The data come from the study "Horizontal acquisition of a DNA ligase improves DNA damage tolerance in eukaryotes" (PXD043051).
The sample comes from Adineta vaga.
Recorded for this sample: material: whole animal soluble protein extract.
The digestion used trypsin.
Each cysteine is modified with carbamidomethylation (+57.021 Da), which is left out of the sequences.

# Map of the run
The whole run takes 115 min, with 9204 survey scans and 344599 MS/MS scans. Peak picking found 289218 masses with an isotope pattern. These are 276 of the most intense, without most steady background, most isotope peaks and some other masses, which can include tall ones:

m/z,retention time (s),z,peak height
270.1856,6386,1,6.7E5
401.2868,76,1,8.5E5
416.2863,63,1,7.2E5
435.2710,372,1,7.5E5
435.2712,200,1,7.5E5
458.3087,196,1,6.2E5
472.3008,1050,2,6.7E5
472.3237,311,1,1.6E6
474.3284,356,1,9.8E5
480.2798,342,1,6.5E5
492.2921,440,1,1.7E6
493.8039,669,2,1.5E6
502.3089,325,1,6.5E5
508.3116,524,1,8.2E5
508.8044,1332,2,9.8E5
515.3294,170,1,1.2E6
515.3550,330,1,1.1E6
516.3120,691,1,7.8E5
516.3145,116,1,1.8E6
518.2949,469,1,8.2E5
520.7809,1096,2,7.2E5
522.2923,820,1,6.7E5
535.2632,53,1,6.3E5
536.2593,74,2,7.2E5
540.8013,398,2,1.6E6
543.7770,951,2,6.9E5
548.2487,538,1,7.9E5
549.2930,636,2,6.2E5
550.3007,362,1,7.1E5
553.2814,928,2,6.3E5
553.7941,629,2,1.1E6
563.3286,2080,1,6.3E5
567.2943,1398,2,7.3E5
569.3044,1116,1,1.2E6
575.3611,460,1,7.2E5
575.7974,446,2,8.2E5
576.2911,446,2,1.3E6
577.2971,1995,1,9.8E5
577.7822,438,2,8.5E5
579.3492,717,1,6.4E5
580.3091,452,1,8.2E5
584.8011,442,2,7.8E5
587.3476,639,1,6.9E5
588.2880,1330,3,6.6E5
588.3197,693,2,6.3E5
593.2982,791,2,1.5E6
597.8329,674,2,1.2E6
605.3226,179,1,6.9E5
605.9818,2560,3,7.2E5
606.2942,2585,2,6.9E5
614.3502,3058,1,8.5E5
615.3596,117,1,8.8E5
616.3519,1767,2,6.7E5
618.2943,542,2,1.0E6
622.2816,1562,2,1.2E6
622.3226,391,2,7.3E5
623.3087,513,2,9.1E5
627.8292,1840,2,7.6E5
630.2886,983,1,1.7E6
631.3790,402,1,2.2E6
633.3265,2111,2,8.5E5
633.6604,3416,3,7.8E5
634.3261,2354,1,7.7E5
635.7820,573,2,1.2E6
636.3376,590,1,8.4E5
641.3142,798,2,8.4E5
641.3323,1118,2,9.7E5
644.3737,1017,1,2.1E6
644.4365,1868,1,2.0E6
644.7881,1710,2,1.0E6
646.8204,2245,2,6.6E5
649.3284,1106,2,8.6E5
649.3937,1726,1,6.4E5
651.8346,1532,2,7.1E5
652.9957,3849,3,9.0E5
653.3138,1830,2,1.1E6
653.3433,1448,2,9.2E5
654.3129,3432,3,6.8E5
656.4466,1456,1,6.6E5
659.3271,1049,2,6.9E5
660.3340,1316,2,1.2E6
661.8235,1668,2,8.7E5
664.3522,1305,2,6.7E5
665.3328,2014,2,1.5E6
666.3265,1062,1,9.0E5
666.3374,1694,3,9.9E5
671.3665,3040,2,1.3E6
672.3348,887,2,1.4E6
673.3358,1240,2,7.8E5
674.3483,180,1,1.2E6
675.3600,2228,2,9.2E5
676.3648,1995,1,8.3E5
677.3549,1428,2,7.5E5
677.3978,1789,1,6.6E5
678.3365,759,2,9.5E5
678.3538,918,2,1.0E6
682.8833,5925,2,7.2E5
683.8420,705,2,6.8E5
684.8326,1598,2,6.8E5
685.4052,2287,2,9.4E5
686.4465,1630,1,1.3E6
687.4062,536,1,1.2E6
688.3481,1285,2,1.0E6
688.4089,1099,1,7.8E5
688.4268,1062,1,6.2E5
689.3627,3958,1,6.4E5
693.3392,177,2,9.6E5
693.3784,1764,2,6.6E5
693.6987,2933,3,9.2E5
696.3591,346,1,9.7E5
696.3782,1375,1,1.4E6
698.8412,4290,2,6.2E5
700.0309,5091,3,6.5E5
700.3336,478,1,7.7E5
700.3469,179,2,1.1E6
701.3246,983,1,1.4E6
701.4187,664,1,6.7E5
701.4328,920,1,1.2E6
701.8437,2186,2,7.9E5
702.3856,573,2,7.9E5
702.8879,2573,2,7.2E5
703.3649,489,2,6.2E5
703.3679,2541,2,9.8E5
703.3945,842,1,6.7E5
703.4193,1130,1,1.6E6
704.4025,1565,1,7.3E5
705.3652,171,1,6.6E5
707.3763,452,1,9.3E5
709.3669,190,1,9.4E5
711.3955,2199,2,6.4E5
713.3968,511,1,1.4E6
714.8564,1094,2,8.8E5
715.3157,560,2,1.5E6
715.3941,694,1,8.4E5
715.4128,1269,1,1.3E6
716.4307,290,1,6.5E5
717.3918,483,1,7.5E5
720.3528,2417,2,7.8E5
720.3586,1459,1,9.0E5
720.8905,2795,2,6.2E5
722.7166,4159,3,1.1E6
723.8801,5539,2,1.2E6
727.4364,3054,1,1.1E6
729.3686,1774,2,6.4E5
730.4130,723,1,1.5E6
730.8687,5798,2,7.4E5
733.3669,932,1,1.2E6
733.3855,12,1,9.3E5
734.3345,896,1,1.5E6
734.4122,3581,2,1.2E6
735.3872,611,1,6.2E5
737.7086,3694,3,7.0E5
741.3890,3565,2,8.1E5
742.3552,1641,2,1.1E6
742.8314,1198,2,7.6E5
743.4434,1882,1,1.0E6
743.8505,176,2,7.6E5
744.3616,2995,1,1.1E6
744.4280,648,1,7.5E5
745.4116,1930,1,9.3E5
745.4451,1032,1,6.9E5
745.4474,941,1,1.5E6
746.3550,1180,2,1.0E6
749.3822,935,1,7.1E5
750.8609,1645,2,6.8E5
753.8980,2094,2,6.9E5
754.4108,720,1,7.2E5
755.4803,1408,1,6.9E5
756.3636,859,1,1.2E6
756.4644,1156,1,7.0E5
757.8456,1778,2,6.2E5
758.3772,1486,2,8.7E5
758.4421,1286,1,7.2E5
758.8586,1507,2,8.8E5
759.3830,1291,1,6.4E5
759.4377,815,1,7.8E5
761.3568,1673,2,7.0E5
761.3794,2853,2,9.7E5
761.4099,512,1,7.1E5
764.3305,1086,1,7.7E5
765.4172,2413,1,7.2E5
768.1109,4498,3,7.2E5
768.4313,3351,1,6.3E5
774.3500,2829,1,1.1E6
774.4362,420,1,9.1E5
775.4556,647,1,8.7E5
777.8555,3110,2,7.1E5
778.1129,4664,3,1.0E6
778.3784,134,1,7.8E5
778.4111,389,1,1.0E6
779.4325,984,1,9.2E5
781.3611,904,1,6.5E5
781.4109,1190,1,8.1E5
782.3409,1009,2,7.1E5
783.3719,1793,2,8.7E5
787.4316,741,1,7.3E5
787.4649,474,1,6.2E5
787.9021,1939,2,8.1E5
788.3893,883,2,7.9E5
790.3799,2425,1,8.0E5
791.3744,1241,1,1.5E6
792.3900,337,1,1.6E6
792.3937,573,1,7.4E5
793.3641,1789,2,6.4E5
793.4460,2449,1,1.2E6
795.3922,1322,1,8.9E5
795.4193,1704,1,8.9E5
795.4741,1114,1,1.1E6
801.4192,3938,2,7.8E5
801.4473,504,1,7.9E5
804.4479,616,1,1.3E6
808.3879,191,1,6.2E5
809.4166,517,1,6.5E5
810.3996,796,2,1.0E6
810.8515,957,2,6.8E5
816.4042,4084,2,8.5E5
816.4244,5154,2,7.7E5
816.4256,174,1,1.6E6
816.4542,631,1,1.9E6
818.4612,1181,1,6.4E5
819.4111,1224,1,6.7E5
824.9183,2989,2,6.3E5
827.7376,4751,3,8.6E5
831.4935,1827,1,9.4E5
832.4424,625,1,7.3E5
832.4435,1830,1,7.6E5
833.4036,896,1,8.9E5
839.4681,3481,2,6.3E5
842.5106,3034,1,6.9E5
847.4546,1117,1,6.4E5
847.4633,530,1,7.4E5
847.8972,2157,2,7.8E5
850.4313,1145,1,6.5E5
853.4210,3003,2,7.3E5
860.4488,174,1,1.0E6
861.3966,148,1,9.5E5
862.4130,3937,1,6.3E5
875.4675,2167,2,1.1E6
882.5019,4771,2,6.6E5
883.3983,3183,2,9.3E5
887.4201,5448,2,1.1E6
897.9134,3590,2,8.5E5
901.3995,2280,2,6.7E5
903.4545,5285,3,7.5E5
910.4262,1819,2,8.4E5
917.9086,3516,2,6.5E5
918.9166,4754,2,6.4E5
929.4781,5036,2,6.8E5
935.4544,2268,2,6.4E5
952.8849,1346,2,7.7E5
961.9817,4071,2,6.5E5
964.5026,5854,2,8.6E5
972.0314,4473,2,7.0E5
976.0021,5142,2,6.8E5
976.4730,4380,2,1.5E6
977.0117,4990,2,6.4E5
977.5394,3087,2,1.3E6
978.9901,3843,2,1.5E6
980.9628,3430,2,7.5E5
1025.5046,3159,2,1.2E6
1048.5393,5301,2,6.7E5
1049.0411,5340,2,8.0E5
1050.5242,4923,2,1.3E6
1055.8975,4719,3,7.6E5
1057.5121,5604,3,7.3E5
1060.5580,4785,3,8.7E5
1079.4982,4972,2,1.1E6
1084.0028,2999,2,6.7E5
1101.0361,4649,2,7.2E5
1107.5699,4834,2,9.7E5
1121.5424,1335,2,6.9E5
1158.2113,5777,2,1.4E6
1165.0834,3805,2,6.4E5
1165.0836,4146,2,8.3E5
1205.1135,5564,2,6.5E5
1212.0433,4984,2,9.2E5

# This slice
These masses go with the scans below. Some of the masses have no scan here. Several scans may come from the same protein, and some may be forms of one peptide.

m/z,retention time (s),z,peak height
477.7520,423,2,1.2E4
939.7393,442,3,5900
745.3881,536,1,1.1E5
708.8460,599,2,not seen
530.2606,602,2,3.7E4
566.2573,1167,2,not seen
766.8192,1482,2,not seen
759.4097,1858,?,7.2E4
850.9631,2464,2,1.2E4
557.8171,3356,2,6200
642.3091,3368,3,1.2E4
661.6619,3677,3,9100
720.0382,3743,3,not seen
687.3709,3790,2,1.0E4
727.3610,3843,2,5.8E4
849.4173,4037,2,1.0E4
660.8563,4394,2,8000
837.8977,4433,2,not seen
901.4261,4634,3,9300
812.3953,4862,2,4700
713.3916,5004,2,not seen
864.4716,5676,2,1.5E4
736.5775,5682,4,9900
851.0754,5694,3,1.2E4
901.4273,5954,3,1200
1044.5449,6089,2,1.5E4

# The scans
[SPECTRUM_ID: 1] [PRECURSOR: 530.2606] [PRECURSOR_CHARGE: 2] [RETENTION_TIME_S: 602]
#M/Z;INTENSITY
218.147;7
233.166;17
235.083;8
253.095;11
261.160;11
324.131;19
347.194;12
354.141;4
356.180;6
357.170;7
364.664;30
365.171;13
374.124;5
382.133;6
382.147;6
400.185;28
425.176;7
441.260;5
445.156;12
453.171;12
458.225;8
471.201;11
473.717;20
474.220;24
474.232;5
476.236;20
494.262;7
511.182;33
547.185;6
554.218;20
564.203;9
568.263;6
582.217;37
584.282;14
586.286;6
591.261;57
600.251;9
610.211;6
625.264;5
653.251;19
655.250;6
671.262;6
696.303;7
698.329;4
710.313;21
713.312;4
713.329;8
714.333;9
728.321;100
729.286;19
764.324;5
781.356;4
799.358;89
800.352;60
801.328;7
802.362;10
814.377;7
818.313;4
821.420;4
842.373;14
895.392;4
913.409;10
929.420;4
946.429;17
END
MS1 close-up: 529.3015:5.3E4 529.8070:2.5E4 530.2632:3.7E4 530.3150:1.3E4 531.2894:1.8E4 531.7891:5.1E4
Potential peptides:
- LFAHDEEAK: almost certain, 99%
From: Aminotransferase class I/classII large domain-containing protein (JYZ213_LOCUS34381, A0A818H5H3, Adineta steineri)
Ions assigned: 218.147 = y2 | 233.166 = a2 | 253.095 = internal HD | 261.160 = b2 | 324.131 = internal AHD | 347.194 = y3 | 357.170 = b6++ | 364.664 = y6++ | 382.133 = internal HDE | 400.185 = y7++ | 445.156 = internal DEEA | 453.171 = internal AHDE | 458.225 = y4-H2O | 471.201 = internal FAHD | 473.717 = y8++ | 476.236 = y4 | 511.182 = internal HDEE | 584.282 = b5 | 591.261 = y5 | 710.313 = y6-H2O | 713.329 = b6 | 728.321 = y6 | 781.356 = y7-H2O | 799.358 = y7 | 814.377 = a7 | 842.373 = b7 | 895.392 = b8-H2O | 913.409 = b8 | 946.429 = y8

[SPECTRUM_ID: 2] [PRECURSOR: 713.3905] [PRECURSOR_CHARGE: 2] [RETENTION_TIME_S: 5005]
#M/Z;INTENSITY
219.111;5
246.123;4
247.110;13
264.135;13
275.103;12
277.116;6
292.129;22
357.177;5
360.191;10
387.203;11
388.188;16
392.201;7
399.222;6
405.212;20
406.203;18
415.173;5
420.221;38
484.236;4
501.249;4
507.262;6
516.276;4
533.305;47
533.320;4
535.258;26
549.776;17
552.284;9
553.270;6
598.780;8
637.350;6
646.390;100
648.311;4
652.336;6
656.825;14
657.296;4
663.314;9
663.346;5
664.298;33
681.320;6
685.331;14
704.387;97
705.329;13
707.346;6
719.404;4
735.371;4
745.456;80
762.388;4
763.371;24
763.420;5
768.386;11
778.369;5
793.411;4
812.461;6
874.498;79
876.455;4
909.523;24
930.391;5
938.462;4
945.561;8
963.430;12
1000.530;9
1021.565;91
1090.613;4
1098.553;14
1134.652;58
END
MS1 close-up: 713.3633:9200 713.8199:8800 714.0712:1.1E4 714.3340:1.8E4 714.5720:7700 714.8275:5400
Potential peptides:
- QYLFEVLIGSTR: almost certain, 99%
From: MAP kinase-activating death domain protein (BJG266_LOCUS6819, A0A815HA34, Adineta steineri)
Ions assigned: 264.135 = a2 | 275.103 = b2-NH3 | 277.116 = internal FE | 292.129 = b2 | 387.203 = b3-H2O | 388.188 = b3-NH3 | 405.212 = b3 | 420.221 = y4 | 516.276 = y5-NH3 | 533.305 = y5 | 535.258 = b4-NH3 | 552.284 = b4 | 646.390 = y6 | 663.314 = b5-H2O | 664.298 = b5-NH3 | 681.320 = b5 | 704.387 = parent-H2O++ | 745.456 = y7 | 762.388 = b6-H2O | 763.371 = b6-NH3 | 874.498 = y8 | 876.455 = b7-NH3 | 1021.565 = y9 | 1134.652 = y10

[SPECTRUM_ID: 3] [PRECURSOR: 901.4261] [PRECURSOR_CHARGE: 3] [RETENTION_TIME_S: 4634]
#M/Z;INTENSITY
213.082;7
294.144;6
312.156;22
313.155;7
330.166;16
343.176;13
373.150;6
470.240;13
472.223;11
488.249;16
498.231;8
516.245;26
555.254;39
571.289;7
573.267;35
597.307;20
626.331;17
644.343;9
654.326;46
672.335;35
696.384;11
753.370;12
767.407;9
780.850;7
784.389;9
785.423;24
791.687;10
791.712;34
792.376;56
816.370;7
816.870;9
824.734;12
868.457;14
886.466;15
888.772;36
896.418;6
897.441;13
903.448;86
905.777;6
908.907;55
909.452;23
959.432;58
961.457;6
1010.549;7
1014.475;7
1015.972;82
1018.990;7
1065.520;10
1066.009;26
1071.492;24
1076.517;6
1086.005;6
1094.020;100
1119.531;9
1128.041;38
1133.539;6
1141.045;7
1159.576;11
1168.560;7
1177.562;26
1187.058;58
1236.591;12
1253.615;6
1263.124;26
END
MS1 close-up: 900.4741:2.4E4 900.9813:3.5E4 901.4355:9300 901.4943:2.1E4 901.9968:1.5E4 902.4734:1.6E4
Potential peptides:
- ETVWGVLTGQACECTSNLVGHEVR: almost certain, 99%
From: MAP kinase-activating death domain protein (BJG266_LOCUS6819, A0A815HA34, Adineta steineri)
Ions assigned: 312.156 = b3-H2O | 330.166 = b3 | 343.176 = internal VWG | 488.249 = a4 | 498.231 = b4-H2O | 516.245 = b4 | 555.254 = b5-H2O | 573.267 = b5 | 597.307 = y5 | 644.343 = a6 | 654.326 = b6-H2O | 672.335 = b6 | 696.384 = y6 | 767.407 = b7-H2O | 780.850 = y13++ | 785.423 = b7 | 791.712 = y21+++ | 816.370 = y14++ | 816.870 = y14++ isotope | 824.734 = y22+++ | 868.457 = b8-H2O | 886.466 = b8 | 908.907 = y16++ | 959.432 = y17++ | 1015.972 = y18++ | 1094.020 = y20++ | 1187.058 = y21++ | 1236.591 = y22++ | 1253.615 = y11-H2O

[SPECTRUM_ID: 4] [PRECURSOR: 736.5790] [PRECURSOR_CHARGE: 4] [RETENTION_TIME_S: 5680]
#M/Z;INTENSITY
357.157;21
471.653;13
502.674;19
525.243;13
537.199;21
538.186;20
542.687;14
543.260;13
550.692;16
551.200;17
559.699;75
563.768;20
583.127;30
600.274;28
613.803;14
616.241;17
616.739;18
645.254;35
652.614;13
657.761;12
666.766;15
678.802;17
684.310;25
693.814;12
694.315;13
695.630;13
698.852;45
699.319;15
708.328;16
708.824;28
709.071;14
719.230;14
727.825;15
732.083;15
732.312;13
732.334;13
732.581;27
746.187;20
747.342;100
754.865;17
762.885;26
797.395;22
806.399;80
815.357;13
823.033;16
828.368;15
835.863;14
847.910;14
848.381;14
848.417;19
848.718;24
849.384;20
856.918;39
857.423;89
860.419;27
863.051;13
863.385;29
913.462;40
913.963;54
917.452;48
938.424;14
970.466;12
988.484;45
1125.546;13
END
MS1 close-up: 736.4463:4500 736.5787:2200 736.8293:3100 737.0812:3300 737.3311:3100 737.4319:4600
Potential peptides: none found

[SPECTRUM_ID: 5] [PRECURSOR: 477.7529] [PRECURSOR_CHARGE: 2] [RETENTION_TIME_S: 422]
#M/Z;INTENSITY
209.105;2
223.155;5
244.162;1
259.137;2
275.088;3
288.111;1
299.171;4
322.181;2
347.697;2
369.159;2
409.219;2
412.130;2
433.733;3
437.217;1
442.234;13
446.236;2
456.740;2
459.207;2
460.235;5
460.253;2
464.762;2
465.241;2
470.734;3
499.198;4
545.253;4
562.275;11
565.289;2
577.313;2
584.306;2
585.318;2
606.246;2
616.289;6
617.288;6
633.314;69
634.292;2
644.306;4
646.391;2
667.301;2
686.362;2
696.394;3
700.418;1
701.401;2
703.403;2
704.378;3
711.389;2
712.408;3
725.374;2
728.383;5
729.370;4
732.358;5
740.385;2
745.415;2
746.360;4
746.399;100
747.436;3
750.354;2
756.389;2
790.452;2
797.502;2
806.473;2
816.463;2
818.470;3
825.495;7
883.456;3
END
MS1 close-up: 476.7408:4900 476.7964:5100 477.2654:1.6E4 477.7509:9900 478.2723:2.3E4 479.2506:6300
Potential peptides:
- AHLANCLR: almost certain, 99%
From: Aminotransferase class I/classII large domain-containing protein (JYZ213_LOCUS34381, A0A818H5H3, Adineta steineri)
Ions assigned: 209.105 = b2 | 299.171 = internal LAN | 322.181 = b3 | 442.234 = y7++ | 545.253 = y4-NH3 | 562.275 = y4 | 616.289 = y5-NH3 | 633.314 = y5 | 667.301 = b6 | 729.370 = y6-NH3 | 746.399 = y6 | 883.456 = y7

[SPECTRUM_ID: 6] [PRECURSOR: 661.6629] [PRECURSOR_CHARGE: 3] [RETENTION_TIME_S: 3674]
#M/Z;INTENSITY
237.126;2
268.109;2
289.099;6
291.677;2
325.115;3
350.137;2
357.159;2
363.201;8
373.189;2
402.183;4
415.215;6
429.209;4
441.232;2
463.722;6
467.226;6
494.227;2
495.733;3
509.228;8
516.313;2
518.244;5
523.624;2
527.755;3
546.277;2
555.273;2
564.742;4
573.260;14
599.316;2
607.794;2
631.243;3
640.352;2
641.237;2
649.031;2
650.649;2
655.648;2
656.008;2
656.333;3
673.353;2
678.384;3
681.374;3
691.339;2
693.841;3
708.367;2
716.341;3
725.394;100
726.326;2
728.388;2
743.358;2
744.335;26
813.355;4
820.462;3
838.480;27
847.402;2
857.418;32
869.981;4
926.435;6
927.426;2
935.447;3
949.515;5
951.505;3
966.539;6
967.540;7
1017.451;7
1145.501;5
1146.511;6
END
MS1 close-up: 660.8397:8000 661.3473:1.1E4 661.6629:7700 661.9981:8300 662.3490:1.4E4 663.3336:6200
Potential peptides: no reliable match

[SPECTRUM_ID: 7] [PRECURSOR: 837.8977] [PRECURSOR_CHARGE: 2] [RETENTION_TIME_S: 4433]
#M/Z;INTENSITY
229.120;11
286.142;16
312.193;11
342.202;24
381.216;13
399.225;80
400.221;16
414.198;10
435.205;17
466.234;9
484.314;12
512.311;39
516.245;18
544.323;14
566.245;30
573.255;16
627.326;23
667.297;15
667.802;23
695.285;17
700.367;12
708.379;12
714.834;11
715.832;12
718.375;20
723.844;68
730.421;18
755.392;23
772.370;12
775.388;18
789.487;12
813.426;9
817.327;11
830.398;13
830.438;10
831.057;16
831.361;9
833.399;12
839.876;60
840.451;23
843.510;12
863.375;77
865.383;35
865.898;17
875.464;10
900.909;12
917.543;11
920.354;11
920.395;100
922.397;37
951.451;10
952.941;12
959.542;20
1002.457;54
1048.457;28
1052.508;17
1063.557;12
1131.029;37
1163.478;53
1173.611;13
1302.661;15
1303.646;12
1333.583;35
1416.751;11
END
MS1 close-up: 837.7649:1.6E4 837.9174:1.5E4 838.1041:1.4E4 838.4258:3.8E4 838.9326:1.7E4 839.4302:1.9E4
Potential peptides:
- DIIGLDQGPAEMMER: almost certain, 99%
From: MAP kinase-activating death domain protein (BJG266_LOCUS6819, A0A815HA34, Adineta steineri)
Ions assigned: 229.120 = b2 | 286.142 = internal GLD | 342.202 = b3 | 381.216 = b4-H2O | 399.225 = b4 | 414.198 = internal GLDQ | 435.205 = y3 | 484.314 = a5 | 512.311 = b5 | 566.245 = y4 | 627.326 = b6 | 667.297 = y12++ | 667.802 = y12++ isotope | 695.285 = y5 | 714.834 = y13-H2O++ | 723.844 = y13++ | 755.392 = b7 | 863.375 = y7 | 920.395 = y8 | 1048.457 = y9 | 1163.478 = y10 | 1333.583 = y12
Probably co-isolated: FIIENTDLSVANAIR, 2+, precursor 838.45. Ions: 544.323 = y5 | 718.375 = b6 | 730.421 = y7 | 833.399 = b7 | 843.510 = y8 | 1302.661 = y12

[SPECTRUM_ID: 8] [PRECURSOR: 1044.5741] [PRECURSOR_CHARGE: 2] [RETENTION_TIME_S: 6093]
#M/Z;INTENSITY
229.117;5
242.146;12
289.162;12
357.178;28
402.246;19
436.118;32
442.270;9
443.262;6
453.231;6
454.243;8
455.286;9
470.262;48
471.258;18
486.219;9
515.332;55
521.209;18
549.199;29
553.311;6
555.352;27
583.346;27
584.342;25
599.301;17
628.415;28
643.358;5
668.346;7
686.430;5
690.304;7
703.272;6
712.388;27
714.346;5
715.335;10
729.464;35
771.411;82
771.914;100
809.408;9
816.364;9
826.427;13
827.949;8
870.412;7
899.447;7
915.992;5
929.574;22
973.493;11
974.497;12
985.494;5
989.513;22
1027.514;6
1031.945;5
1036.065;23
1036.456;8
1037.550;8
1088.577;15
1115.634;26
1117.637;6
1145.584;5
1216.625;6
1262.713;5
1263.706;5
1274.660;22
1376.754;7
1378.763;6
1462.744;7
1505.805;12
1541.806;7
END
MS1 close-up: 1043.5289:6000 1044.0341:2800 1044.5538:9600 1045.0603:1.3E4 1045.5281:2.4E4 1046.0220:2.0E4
Potential peptides: unidentified

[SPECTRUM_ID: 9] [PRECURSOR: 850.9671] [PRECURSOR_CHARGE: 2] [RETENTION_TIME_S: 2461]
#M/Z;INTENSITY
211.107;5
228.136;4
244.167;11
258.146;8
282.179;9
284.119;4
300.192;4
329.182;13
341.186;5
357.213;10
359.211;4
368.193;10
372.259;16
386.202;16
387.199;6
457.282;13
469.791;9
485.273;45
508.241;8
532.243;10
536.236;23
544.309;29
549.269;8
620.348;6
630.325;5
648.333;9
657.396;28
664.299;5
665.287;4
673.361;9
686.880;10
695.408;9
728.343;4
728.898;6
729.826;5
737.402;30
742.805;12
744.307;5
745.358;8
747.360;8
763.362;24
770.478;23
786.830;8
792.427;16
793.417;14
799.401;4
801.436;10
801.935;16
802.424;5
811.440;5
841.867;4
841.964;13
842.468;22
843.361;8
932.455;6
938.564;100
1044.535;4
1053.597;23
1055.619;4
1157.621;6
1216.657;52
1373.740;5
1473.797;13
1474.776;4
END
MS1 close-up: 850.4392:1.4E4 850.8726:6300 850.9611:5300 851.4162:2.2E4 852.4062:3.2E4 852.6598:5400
Potential peptides:
- VQTGVYDPALIGDKPK: almost certain, 99%
From: MAP kinase-activating death domain protein (BJG266_LOCUS6819, A0A815HA34, Adineta steineri)
Ions assigned: 211.107 = b2-NH3 | 228.136 = b2 | 244.167 = y2 | 258.146 = internal TGV | 282.179 = internal PAL | 329.182 = b3 | 368.193 = b4-H2O | 372.259 = y3 | 386.202 = b4 | 469.791 = y9++ | 485.273 = b5 | 544.309 = y5 | 630.325 = b6-H2O | 648.333 = b6 | 657.396 = y6 | 686.880 = y13++ | 728.898 = y14-NH3++ | 737.402 = y14++ | 745.358 = b7-H2O | 763.362 = b7 | 770.478 = y7 | 792.427 = y15-H2O++ | 801.436 = y15++ | 801.935 = y15++ isotope | 841.964 = parent-H2O++ | 842.468 = parent-H2O++ isotope | 938.564 = y9 | 1044.535 = b10 | 1053.597 = y10 | 1157.621 = b11 | 1216.657 = y11 | 1473.797 = y14

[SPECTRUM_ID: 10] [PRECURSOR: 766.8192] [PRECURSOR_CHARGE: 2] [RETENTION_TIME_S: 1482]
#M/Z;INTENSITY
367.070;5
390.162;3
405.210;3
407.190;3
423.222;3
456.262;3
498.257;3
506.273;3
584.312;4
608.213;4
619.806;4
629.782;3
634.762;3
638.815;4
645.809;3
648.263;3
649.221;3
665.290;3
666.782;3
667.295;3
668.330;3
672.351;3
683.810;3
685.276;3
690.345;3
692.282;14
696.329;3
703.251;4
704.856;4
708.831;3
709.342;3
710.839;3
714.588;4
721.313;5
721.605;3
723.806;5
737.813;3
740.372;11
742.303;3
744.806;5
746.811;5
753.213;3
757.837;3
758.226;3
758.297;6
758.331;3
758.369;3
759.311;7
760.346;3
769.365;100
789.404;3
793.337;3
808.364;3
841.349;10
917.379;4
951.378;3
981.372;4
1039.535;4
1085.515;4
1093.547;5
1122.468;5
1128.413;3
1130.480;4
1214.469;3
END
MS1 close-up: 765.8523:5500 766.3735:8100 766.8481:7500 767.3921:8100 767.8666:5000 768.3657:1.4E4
Potential peptides: unknown

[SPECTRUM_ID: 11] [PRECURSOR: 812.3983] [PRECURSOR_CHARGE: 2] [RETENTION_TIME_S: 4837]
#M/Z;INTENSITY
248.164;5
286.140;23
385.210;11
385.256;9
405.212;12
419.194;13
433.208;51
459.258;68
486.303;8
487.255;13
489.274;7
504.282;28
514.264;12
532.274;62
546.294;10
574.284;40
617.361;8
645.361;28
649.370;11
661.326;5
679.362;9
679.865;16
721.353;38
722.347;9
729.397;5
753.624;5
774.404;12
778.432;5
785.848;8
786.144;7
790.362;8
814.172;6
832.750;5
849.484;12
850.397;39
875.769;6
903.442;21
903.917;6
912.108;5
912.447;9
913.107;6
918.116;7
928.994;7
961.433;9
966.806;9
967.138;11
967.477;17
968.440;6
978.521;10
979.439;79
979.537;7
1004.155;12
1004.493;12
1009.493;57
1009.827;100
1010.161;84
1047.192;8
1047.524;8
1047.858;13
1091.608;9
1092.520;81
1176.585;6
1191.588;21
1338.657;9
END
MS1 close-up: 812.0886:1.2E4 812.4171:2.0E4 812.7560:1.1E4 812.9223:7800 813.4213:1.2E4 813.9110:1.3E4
Potential peptides:
- GDIFVLEEFDPNTK: almost certain, 99%
From: MAP kinase-activating death domain protein (BJG266_LOCUS6819, A0A815HA34, Adineta steineri)
Ions assigned: 248.164 = y2 | 286.140 = b3 | 405.212 = a4 | 433.208 = b4 | 459.258 = y4 | 489.274 = internal FVLE | 504.282 = a5 | 514.264 = b5-H2O | 532.274 = b5 | 574.284 = y5 | 645.361 = b6 | 661.326 = y11-NH3++ | 721.353 = y6 | 774.404 = b7 | 850.397 = y7 | 903.442 = b8 | 961.433 = y8-H2O | 979.439 = y8 | 1092.520 = y9 | 1191.588 = y10 | 1338.657 = y11

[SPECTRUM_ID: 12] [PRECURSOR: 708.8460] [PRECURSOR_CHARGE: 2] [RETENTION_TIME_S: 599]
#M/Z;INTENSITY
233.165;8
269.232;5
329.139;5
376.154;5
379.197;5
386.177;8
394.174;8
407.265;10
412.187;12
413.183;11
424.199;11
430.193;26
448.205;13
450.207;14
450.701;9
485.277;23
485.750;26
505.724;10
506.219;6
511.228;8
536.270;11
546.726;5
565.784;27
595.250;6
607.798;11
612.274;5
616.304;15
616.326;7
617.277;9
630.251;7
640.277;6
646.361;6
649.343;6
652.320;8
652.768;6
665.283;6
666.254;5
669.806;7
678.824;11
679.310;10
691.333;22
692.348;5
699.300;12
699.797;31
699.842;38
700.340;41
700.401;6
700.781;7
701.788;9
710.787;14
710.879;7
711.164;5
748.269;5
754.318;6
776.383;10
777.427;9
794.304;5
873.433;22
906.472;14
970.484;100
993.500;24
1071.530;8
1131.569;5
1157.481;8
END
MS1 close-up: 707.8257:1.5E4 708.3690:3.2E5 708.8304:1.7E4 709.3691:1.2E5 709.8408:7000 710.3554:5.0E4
Potential peptides:
- ANTHSENQQFLK: almost certain, 99%
From: MAP kinase-activating death domain protein (BJG266_LOCUS6819, A0A815HA34, Adineta steineri)
Ions assigned: 407.265 = y3 | 424.199 = b4 | 505.724 = b9++ | 511.228 = b5 | 565.784 = y9++ | 607.798 = y10-NH3++ | 612.274 = a6 | 616.304 = y10++ | 640.277 = b6 | 646.361 = y5-NH3 | 699.842 = parent-H2O++ | 700.340 = parent-NH3++ | 754.318 = b7 | 777.427 = y6 | 906.472 = y7 | 993.500 = y8 | 1157.481 = b10

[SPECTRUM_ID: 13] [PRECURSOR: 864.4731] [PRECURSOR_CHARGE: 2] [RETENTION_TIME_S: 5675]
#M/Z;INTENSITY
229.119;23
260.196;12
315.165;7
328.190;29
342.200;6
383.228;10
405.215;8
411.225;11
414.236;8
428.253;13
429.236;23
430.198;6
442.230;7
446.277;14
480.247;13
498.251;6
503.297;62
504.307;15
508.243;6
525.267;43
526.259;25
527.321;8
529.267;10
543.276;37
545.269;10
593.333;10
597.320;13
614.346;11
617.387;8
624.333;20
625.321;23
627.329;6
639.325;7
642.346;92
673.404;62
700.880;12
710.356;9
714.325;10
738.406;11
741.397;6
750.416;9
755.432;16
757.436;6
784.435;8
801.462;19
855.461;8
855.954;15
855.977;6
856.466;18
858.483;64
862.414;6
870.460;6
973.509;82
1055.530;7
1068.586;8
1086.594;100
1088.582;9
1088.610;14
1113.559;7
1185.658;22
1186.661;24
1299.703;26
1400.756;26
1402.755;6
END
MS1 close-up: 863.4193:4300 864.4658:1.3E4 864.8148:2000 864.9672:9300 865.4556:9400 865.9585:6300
Potential peptides:
- DIVTNVLDGQGIGWLK: almost certain, 99%
From: MAP kinase-activating death domain protein (BJG266_LOCUS6819, A0A815HA34, Adineta steineri)
Ions assigned: 229.119 = b2 | 260.196 = y2 | 315.165 = internal VTN | 328.190 = b3 | 411.225 = b4-H2O | 414.236 = internal VTNV | 428.253 = internal IVTN | 429.236 = b4 | 442.230 = internal NVLD | 446.277 = y3 | 503.297 = y4 | 525.267 = b5-H2O | 526.259 = b5-NH3 | 543.276 = b5 | 593.333 = y11++ | 624.333 = b6-H2O | 625.321 = b6-NH3 | 642.346 = b6 | 673.404 = y6 | 700.880 = y13++ | 738.406 = b7-NH3 | 750.416 = y14++ | 755.432 = b7 | 784.435 = y7-NH3 | 801.462 = y7 | 855.461 = parent-H2O++ | 855.954 = parent-NH3++ | 858.483 = y8 | 870.460 = b8 | 973.509 = y9 | 1055.530 = b10 | 1068.586 = y10-H2O | 1086.594 = y10 | 1185.658 = y11 | 1186.661 = y11 isotope | 1299.703 = y12 | 1400.756 = y13

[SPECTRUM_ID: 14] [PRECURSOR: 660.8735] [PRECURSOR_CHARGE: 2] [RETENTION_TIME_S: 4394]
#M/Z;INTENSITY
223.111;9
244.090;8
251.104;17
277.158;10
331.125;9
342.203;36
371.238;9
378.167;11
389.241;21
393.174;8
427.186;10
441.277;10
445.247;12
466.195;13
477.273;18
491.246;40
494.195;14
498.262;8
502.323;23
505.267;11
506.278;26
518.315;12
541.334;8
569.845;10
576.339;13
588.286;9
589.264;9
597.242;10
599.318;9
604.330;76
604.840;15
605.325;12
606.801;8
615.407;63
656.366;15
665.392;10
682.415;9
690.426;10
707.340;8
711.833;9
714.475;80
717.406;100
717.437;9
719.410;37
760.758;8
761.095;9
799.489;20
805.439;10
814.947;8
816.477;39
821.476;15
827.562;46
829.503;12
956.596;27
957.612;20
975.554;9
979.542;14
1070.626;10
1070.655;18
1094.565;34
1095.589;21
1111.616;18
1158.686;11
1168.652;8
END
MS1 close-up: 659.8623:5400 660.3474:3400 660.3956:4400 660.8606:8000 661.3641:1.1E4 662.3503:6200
Potential peptides:
- LLDYVIIVGCR: almost certain, 99%
From: MAP kinase-activating death domain protein (BJG266_LOCUS6819, A0A815HA34, Adineta steineri)
Ions assigned: 342.203 = b3 | 378.167 = internal DYV | 477.273 = a4 | 491.246 = y4 | 505.267 = b4 | 576.339 = a5 | 604.330 = b5 | 816.477 = y7 | 979.542 = y8 | 1094.565 = y9

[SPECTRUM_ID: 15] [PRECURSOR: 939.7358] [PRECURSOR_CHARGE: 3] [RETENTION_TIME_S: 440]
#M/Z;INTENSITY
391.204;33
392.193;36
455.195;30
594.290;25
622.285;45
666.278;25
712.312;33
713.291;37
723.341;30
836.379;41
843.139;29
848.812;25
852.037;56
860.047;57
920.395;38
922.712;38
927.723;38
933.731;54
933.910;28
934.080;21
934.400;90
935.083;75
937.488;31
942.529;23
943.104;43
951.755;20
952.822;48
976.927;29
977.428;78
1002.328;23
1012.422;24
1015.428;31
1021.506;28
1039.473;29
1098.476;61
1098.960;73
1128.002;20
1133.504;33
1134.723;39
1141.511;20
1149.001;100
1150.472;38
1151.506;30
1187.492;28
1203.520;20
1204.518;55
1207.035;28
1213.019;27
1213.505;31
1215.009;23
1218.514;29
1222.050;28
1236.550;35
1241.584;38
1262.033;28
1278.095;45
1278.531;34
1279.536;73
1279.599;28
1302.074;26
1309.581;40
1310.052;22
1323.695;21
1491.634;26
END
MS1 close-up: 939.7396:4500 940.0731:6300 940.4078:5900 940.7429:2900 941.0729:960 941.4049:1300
Potential peptides: none found

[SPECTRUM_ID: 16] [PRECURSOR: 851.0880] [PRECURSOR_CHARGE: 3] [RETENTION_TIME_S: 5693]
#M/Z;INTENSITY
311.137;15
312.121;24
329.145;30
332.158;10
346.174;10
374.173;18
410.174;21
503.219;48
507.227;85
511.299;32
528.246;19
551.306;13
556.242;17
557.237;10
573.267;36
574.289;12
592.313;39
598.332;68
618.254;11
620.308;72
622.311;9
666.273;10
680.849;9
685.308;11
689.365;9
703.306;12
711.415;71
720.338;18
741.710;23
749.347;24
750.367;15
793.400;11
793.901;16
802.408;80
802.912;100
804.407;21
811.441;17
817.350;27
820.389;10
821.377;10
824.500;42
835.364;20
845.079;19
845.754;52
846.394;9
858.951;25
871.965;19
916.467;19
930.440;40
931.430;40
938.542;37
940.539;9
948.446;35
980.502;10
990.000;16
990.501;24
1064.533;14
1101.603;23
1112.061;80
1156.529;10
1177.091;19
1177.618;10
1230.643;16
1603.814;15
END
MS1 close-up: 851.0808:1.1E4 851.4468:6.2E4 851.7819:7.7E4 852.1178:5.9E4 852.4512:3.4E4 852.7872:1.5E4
Potential peptides:
- QAEPFFDIPEFEYNILSNHLK: almost certain, 99%
From: a variant or close relative of MAP kinase-activating death domain protein (BJG266_LOCUS6819, A0A815HA34, Adineta steineri)
Ions assigned: 311.137 = b3-H2O | 312.121 = b3-NH3 | 329.145 = b3 | 374.173 = internal EPF | 410.174 = internal FFD | 507.227 = internal PFFD | 511.299 = y4 | 551.306 = y9++ | 556.242 = b5-NH3 | 573.267 = b5 | 598.332 = y5 | 620.308 = internal PFFDI | 666.273 = internal PEFEY | 680.849 = y11-NH3++ | 689.365 = y11++ | 703.306 = b6-NH3 | 711.415 = y6 | 720.338 = b6 | 741.710 = y18+++ | 793.400 = y13-H2O++ | 793.901 = y13-NH3++ | 802.408 = y13++ | 802.912 = y13++ isotope | 817.350 = b7-H2O | 824.500 = y7 | 835.364 = b7 | 845.079 = parent-H2O+++ | 858.951 = y14++ | 916.467 = y15++ | 930.440 = b8-H2O | 938.542 = y8 | 948.446 = b8 | 990.000 = y16++ | 990.501 = y16++ isotope | 1101.603 = y9 | 1112.061 = y18++ | 1156.529 = b10-H2O | 1230.643 = y10 | 1603.814 = y13

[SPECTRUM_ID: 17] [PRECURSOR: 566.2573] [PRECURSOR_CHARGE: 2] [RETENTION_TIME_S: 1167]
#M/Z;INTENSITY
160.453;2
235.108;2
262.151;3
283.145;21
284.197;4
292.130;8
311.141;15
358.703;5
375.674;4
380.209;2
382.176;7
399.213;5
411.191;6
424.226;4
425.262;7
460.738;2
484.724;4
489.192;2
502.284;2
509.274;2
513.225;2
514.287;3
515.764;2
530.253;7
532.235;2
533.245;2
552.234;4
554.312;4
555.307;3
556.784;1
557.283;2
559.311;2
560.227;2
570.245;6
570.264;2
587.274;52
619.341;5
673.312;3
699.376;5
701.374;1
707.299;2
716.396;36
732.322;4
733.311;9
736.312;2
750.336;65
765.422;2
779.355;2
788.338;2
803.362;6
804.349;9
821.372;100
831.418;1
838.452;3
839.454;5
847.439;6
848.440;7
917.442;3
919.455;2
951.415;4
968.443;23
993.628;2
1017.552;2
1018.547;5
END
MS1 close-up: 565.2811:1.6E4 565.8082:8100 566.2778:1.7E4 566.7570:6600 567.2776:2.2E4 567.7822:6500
Potential peptides:
- YFAYGMHSR: almost certain, 99%
From: V-type proton ATPase subunit S1 (EDS130_LOCUS4487, A0A815MVC1, Adineta ricciae)
Ions assigned: 235.108 = internal AY | 262.151 = y2 | 283.145 = a2 | 292.130 = internal AYG | 311.141 = b2 | 375.674 = y6++ | 382.176 = b3 | 399.213 = y3 | 411.191 = y7++ | 484.724 = y8++ | 489.192 = internal YGMH | 513.225 = y4-NH3 | 530.253 = y4 | 570.245 = y5-NH3 | 587.274 = y5 | 732.322 = y6-H2O | 733.311 = b6 | 750.336 = y6 | 803.362 = y7-H2O | 804.349 = y7-NH3 | 821.372 = y7 | 951.415 = y8-NH3 | 968.443 = y8

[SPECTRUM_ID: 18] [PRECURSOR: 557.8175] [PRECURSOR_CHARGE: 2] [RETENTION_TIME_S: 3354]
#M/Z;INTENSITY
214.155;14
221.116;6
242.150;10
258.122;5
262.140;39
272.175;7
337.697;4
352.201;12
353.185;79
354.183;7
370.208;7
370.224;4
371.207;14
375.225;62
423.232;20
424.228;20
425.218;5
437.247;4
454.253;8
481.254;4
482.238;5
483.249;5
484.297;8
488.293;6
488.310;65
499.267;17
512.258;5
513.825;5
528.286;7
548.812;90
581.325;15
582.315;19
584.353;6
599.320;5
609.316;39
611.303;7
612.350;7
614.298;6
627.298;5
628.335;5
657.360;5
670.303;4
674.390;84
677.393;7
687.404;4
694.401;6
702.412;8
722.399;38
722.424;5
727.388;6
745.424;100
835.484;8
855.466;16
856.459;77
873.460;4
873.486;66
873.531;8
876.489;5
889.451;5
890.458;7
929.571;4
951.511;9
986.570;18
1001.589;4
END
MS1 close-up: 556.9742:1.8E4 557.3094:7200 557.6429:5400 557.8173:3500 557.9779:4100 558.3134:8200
Potential peptides:
- QIQAWLLDK: almost certain, 99%
From: Uncharacterized protein (OKA104_LOCUS1600, A0A813QA08, Adineta steineri)
Ions assigned: 214.155 = a2 | 242.150 = b2 | 258.122 = internal AW | 262.140 = y2 | 337.697 = y5++ | 352.201 = b3-H2O | 353.185 = b3-NH3 | 370.208 = b3 | 371.207 = internal AWL | 375.225 = y3 | 423.232 = b4-H2O | 437.247 = y7++ | 484.297 = internal AWLL | 488.310 = y4 | 499.267 = internal IQAW | 528.286 = internal WLLD | 548.812 = parent-H2O++ | 609.316 = b5-H2O | 657.360 = y5-NH3 | 674.390 = y5 | 722.399 = b6-H2O | 745.424 = y6 | 835.484 = b7-H2O | 855.466 = y7-H2O | 856.459 = y7-NH3 | 873.486 = y7 | 986.570 = y8

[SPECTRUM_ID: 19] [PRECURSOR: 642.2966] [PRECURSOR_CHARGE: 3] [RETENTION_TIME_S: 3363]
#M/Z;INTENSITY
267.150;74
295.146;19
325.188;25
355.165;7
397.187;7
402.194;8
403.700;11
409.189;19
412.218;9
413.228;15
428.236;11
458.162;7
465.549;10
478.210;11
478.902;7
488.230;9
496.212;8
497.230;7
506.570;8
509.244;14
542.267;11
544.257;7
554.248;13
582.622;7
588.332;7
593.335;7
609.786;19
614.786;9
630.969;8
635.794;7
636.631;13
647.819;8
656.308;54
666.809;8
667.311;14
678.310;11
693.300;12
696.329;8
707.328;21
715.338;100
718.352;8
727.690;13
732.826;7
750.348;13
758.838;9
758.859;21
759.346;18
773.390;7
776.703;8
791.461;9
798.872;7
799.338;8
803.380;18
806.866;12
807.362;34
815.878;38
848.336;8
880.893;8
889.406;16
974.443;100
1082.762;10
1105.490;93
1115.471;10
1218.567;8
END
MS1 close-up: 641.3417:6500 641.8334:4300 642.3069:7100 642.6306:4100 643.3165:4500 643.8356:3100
Potential peptides:
- FFNSPNIMGNFNEHTR: almost certain, 99%
From: MAP kinase-activating death domain protein (BJG266_LOCUS6819, A0A815HA34, Adineta steineri)
Ions assigned: 267.150 = a2 | 295.146 = b2 | 325.188 = internal PNI | 402.194 = y6++ | 409.189 = b3 | 412.218 = internal SPNI | 413.228 = y3 | 478.210 = b4-H2O | 496.212 = b4 | 542.267 = y4 | 609.786 = y10++ | 636.631 = parent-NH3+++ | 656.308 = y5 | 666.809 = y11++ | 707.328 = b6 | 715.338 = y12++ | 750.348 = y13-NH3++ | 758.859 = y13++ | 803.380 = y6 | 806.866 = y14-H2O++ | 807.362 = y14-NH3++ | 815.878 = y14++ | 880.893 = y15-NH3++ | 889.406 = y15++ | 974.443 = y8 | 1105.490 = y9 | 1218.567 = y10

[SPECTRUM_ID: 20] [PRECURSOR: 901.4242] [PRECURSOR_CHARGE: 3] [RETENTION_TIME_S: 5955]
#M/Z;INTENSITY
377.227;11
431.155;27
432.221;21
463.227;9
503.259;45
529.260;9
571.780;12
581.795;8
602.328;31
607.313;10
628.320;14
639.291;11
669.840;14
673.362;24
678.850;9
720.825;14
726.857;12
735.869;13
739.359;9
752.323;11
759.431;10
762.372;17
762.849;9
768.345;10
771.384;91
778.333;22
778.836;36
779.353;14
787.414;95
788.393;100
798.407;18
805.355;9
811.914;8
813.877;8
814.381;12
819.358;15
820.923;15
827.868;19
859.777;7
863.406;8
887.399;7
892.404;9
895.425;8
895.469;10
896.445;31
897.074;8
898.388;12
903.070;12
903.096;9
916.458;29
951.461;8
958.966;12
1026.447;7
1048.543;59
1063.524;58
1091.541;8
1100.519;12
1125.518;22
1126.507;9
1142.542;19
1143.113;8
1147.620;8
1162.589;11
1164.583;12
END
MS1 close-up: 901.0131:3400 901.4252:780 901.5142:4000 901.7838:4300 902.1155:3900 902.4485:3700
Potential peptides:
- SHLWDQMQVWEDVFLDAVAQER: almost certain, 99%
From: MAP kinase-activating death domain protein (BJG266_LOCUS6819, A0A815HA34, Adineta steineri)
Ions assigned: 431.155 = internal WED | 432.221 = y3 | 503.259 = y4 | 602.328 = y5 | 639.291 = b5 | 673.362 = y6 | 720.825 = b11++ | 778.333 = b12++ | 778.836 = b12++ isotope | 788.393 = y7 | 819.358 = b13-NH3++ | 827.868 = b13++ | 892.404 = b14-H2O++ | 895.425 = parent-H2O+++ | 898.388 = b7 | 1026.447 = b8 | 1048.543 = y9 | 1100.519 = b18++ | 1125.518 = b9 | 1147.620 = y10
Probably co-isolated: AYHEQLTVAEITNAVFEPANQMVK, 3+, precursor 901.78. Ions: 787.414 = y7 | 916.458 = y8 | 1063.524 = y9 | 1162.589 = y10

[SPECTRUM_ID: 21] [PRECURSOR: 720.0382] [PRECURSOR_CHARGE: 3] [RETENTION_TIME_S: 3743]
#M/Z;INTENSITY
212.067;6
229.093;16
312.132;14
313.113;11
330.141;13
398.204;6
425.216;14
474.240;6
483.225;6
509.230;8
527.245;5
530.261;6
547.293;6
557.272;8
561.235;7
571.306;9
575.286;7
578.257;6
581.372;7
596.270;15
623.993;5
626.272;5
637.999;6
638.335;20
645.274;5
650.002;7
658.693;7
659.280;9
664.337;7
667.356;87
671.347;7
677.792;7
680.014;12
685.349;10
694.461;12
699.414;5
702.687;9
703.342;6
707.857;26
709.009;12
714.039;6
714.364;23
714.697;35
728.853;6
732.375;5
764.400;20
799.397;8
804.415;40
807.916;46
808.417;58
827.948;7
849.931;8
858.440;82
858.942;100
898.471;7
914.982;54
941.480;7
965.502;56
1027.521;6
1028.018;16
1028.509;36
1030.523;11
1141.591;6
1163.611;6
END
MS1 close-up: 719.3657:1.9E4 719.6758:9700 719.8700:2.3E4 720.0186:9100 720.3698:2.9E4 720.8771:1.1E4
Potential peptides:
- NNTLTSICLISHHPFFTR: almost certain, 99%
From: MAP kinase-activating death domain protein (BJG266_LOCUS6819, A0A815HA34, Adineta steineri)
Ions assigned: 212.067 = b2-NH3 | 229.093 = b2 | 312.132 = b3-H2O | 313.113 = b3-NH3 | 330.141 = b3 | 425.216 = b4-H2O | 474.240 = internal SICL | 527.245 = b5-NH3 | 571.306 = y9++ | 667.356 = y5 | 707.857 = y11++ | 714.364 = parent-NH3+++ | 714.697 = parent-NH3+++ isotope | 764.400 = y12++ | 799.397 = y13-NH3++ | 804.415 = y6 | 807.916 = y13++ | 808.417 = y13++ isotope | 849.931 = y14-NH3++ | 858.440 = y14++ | 858.942 = y14++ isotope | 914.982 = y15++ | 941.480 = y7 | 965.502 = y16++ | 1028.509 = y8 | 1141.591 = y9

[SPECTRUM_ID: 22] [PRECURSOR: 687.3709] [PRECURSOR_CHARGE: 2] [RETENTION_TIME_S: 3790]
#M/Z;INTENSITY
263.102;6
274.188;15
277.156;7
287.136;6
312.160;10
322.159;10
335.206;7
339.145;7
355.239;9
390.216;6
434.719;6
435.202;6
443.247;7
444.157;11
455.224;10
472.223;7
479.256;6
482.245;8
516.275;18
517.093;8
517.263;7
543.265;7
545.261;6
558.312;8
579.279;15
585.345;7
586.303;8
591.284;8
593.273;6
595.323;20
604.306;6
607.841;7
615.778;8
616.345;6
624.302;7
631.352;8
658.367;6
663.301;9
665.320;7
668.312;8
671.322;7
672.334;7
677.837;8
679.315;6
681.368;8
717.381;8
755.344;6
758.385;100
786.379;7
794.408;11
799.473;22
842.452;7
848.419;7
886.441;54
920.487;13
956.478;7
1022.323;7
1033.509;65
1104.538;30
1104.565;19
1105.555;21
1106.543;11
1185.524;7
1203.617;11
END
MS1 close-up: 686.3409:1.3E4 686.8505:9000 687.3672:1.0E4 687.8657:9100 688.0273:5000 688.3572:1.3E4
Potential peptides:
- AVVAFQYSSFVR: almost certain, 99%
From: MAP kinase-activating death domain protein (BJG266_LOCUS6819, A0A815HA34, Adineta steineri)
Ions assigned: 274.188 = y2 | 434.719 = y7-H2O++ | 517.263 = y8++ | 595.323 = y5 | 616.345 = b6 | 758.385 = y6 | 886.441 = y7 | 1033.509 = y8 | 1104.538 = y9 | 1203.617 = y10

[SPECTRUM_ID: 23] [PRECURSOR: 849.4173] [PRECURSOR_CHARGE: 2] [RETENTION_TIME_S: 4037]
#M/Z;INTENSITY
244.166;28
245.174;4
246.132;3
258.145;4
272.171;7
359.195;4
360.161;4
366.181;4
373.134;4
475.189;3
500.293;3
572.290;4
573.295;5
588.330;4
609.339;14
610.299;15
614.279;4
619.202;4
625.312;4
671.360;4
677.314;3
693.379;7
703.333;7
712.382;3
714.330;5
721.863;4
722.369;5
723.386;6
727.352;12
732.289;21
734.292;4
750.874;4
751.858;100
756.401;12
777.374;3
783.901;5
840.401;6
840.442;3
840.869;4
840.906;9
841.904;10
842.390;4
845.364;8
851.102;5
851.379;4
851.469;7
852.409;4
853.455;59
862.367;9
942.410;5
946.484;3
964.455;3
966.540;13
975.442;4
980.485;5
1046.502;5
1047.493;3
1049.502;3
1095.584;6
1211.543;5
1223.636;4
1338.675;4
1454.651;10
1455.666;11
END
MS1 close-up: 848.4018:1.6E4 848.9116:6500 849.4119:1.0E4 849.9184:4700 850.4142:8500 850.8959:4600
Potential peptides:
- MLDDQELPFHIDPK: almost certain, 99%
From: Moesin/ezrin/radixin homolog 1 (EDS130_LOCUS26522, A0A814Y1C9, Adineta ricciae)
Ions assigned: 244.166 = y2 | 359.195 = y3 | 360.161 = b3 | 373.134 = internal DQE | 475.189 = b4 | 609.339 = y5 | 610.299 = internal PFHID | 727.352 = y12++ | 732.289 = b6 | 756.401 = y6 | 783.901 = y13++ | 840.401 = parent-H2O++ | 840.906 = parent-NH3++ | 845.364 = b7 | 853.455 = y7 | 942.410 = b8 | 966.540 = y8 | 1095.584 = y9 | 1223.636 = y10 | 1338.675 = y11 | 1454.651 = b12 | 1455.666 = b12 isotope

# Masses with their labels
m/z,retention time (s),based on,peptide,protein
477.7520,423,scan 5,AHLANCLR,Aminotransferase class I/classII large domain-containing protein (A0A818H5H3)
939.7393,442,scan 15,not assigned,-
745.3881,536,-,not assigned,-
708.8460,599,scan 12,ANTHSENQQFLK,MAP kinase-activating death domain protein (A0A815HA34)
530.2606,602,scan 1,LFAHDEEAK,Aminotransferase class I/classII large domain-containing protein (A0A818H5H3)
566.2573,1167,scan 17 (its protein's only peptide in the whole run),YFAYGMHSR,V-type proton ATPase subunit S1 (A0A815MVC1) (rests on one peptide)
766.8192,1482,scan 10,not assigned,-
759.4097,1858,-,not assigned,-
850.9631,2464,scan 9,VQTGVYDPALIGDKPK,MAP kinase-activating death domain protein (A0A815HA34)
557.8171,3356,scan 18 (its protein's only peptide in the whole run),QIQAWLLDK,Uncharacterized protein (A0A813QA08) (rests on one peptide)
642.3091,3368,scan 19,FFNSPNIMGNFNEHTR,MAP kinase-activating death domain protein (A0A815HA34)
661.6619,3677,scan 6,not assigned,-
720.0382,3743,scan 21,NNTLTSICLISHHPFFTR,MAP kinase-activating death domain protein (A0A815HA34)
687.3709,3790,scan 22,AVVAFQYSSFVR,MAP kinase-activating death domain protein (A0A815HA34)
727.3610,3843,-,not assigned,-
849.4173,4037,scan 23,MLDDQELPFHIDPK,Moesin/ezrin/radixin homolog 1 (A0A814Y1C9)
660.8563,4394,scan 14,LLDYVIIVGCR,MAP kinase-activating death domain protein (A0A815HA34)
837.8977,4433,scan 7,DIIGLDQGPAEMMER,MAP kinase-activating death domain protein (A0A815HA34)
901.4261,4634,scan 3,ETVWGVLTGQACECTSNLVGHEVR,MAP kinase-activating death domain protein (A0A815HA34)
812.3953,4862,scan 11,GDIFVLEEFDPNTK,MAP kinase-activating death domain protein (A0A815HA34)
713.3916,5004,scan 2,QYLFEVLIGSTR,MAP kinase-activating death domain protein (A0A815HA34)
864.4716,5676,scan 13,DIVTNVLDGQGIGWLK,MAP kinase-activating death domain protein (A0A815HA34)
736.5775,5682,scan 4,not assigned,-
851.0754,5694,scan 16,QAEPFFDIPEFEYNILSNHLK,a variant or close relative of MAP kinase-activating death domain protein (A0A815HA34)
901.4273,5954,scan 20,SHLWDQMQVWEDVFLDAVAQER,MAP kinase-activating death domain protein (A0A815HA34)
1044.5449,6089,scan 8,not assigned,-

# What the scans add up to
- Scans 1 and 5: 2 peptides of Aminotransferase class I/classII large domain-containing protein (JYZ213_LOCUS34381, A0A818H5H3, Adineta steineri). These scans cover residues 368-384 of its 415 residues.
- Scans 2, 3, 7, 9, 11, 12, 13, 14, 16, 19, 20, 21 and 22: 13 peptides of MAP kinase-activating death domain protein (BJG266_LOCUS6819, A0A815HA34, Adineta steineri) or of its close relatives.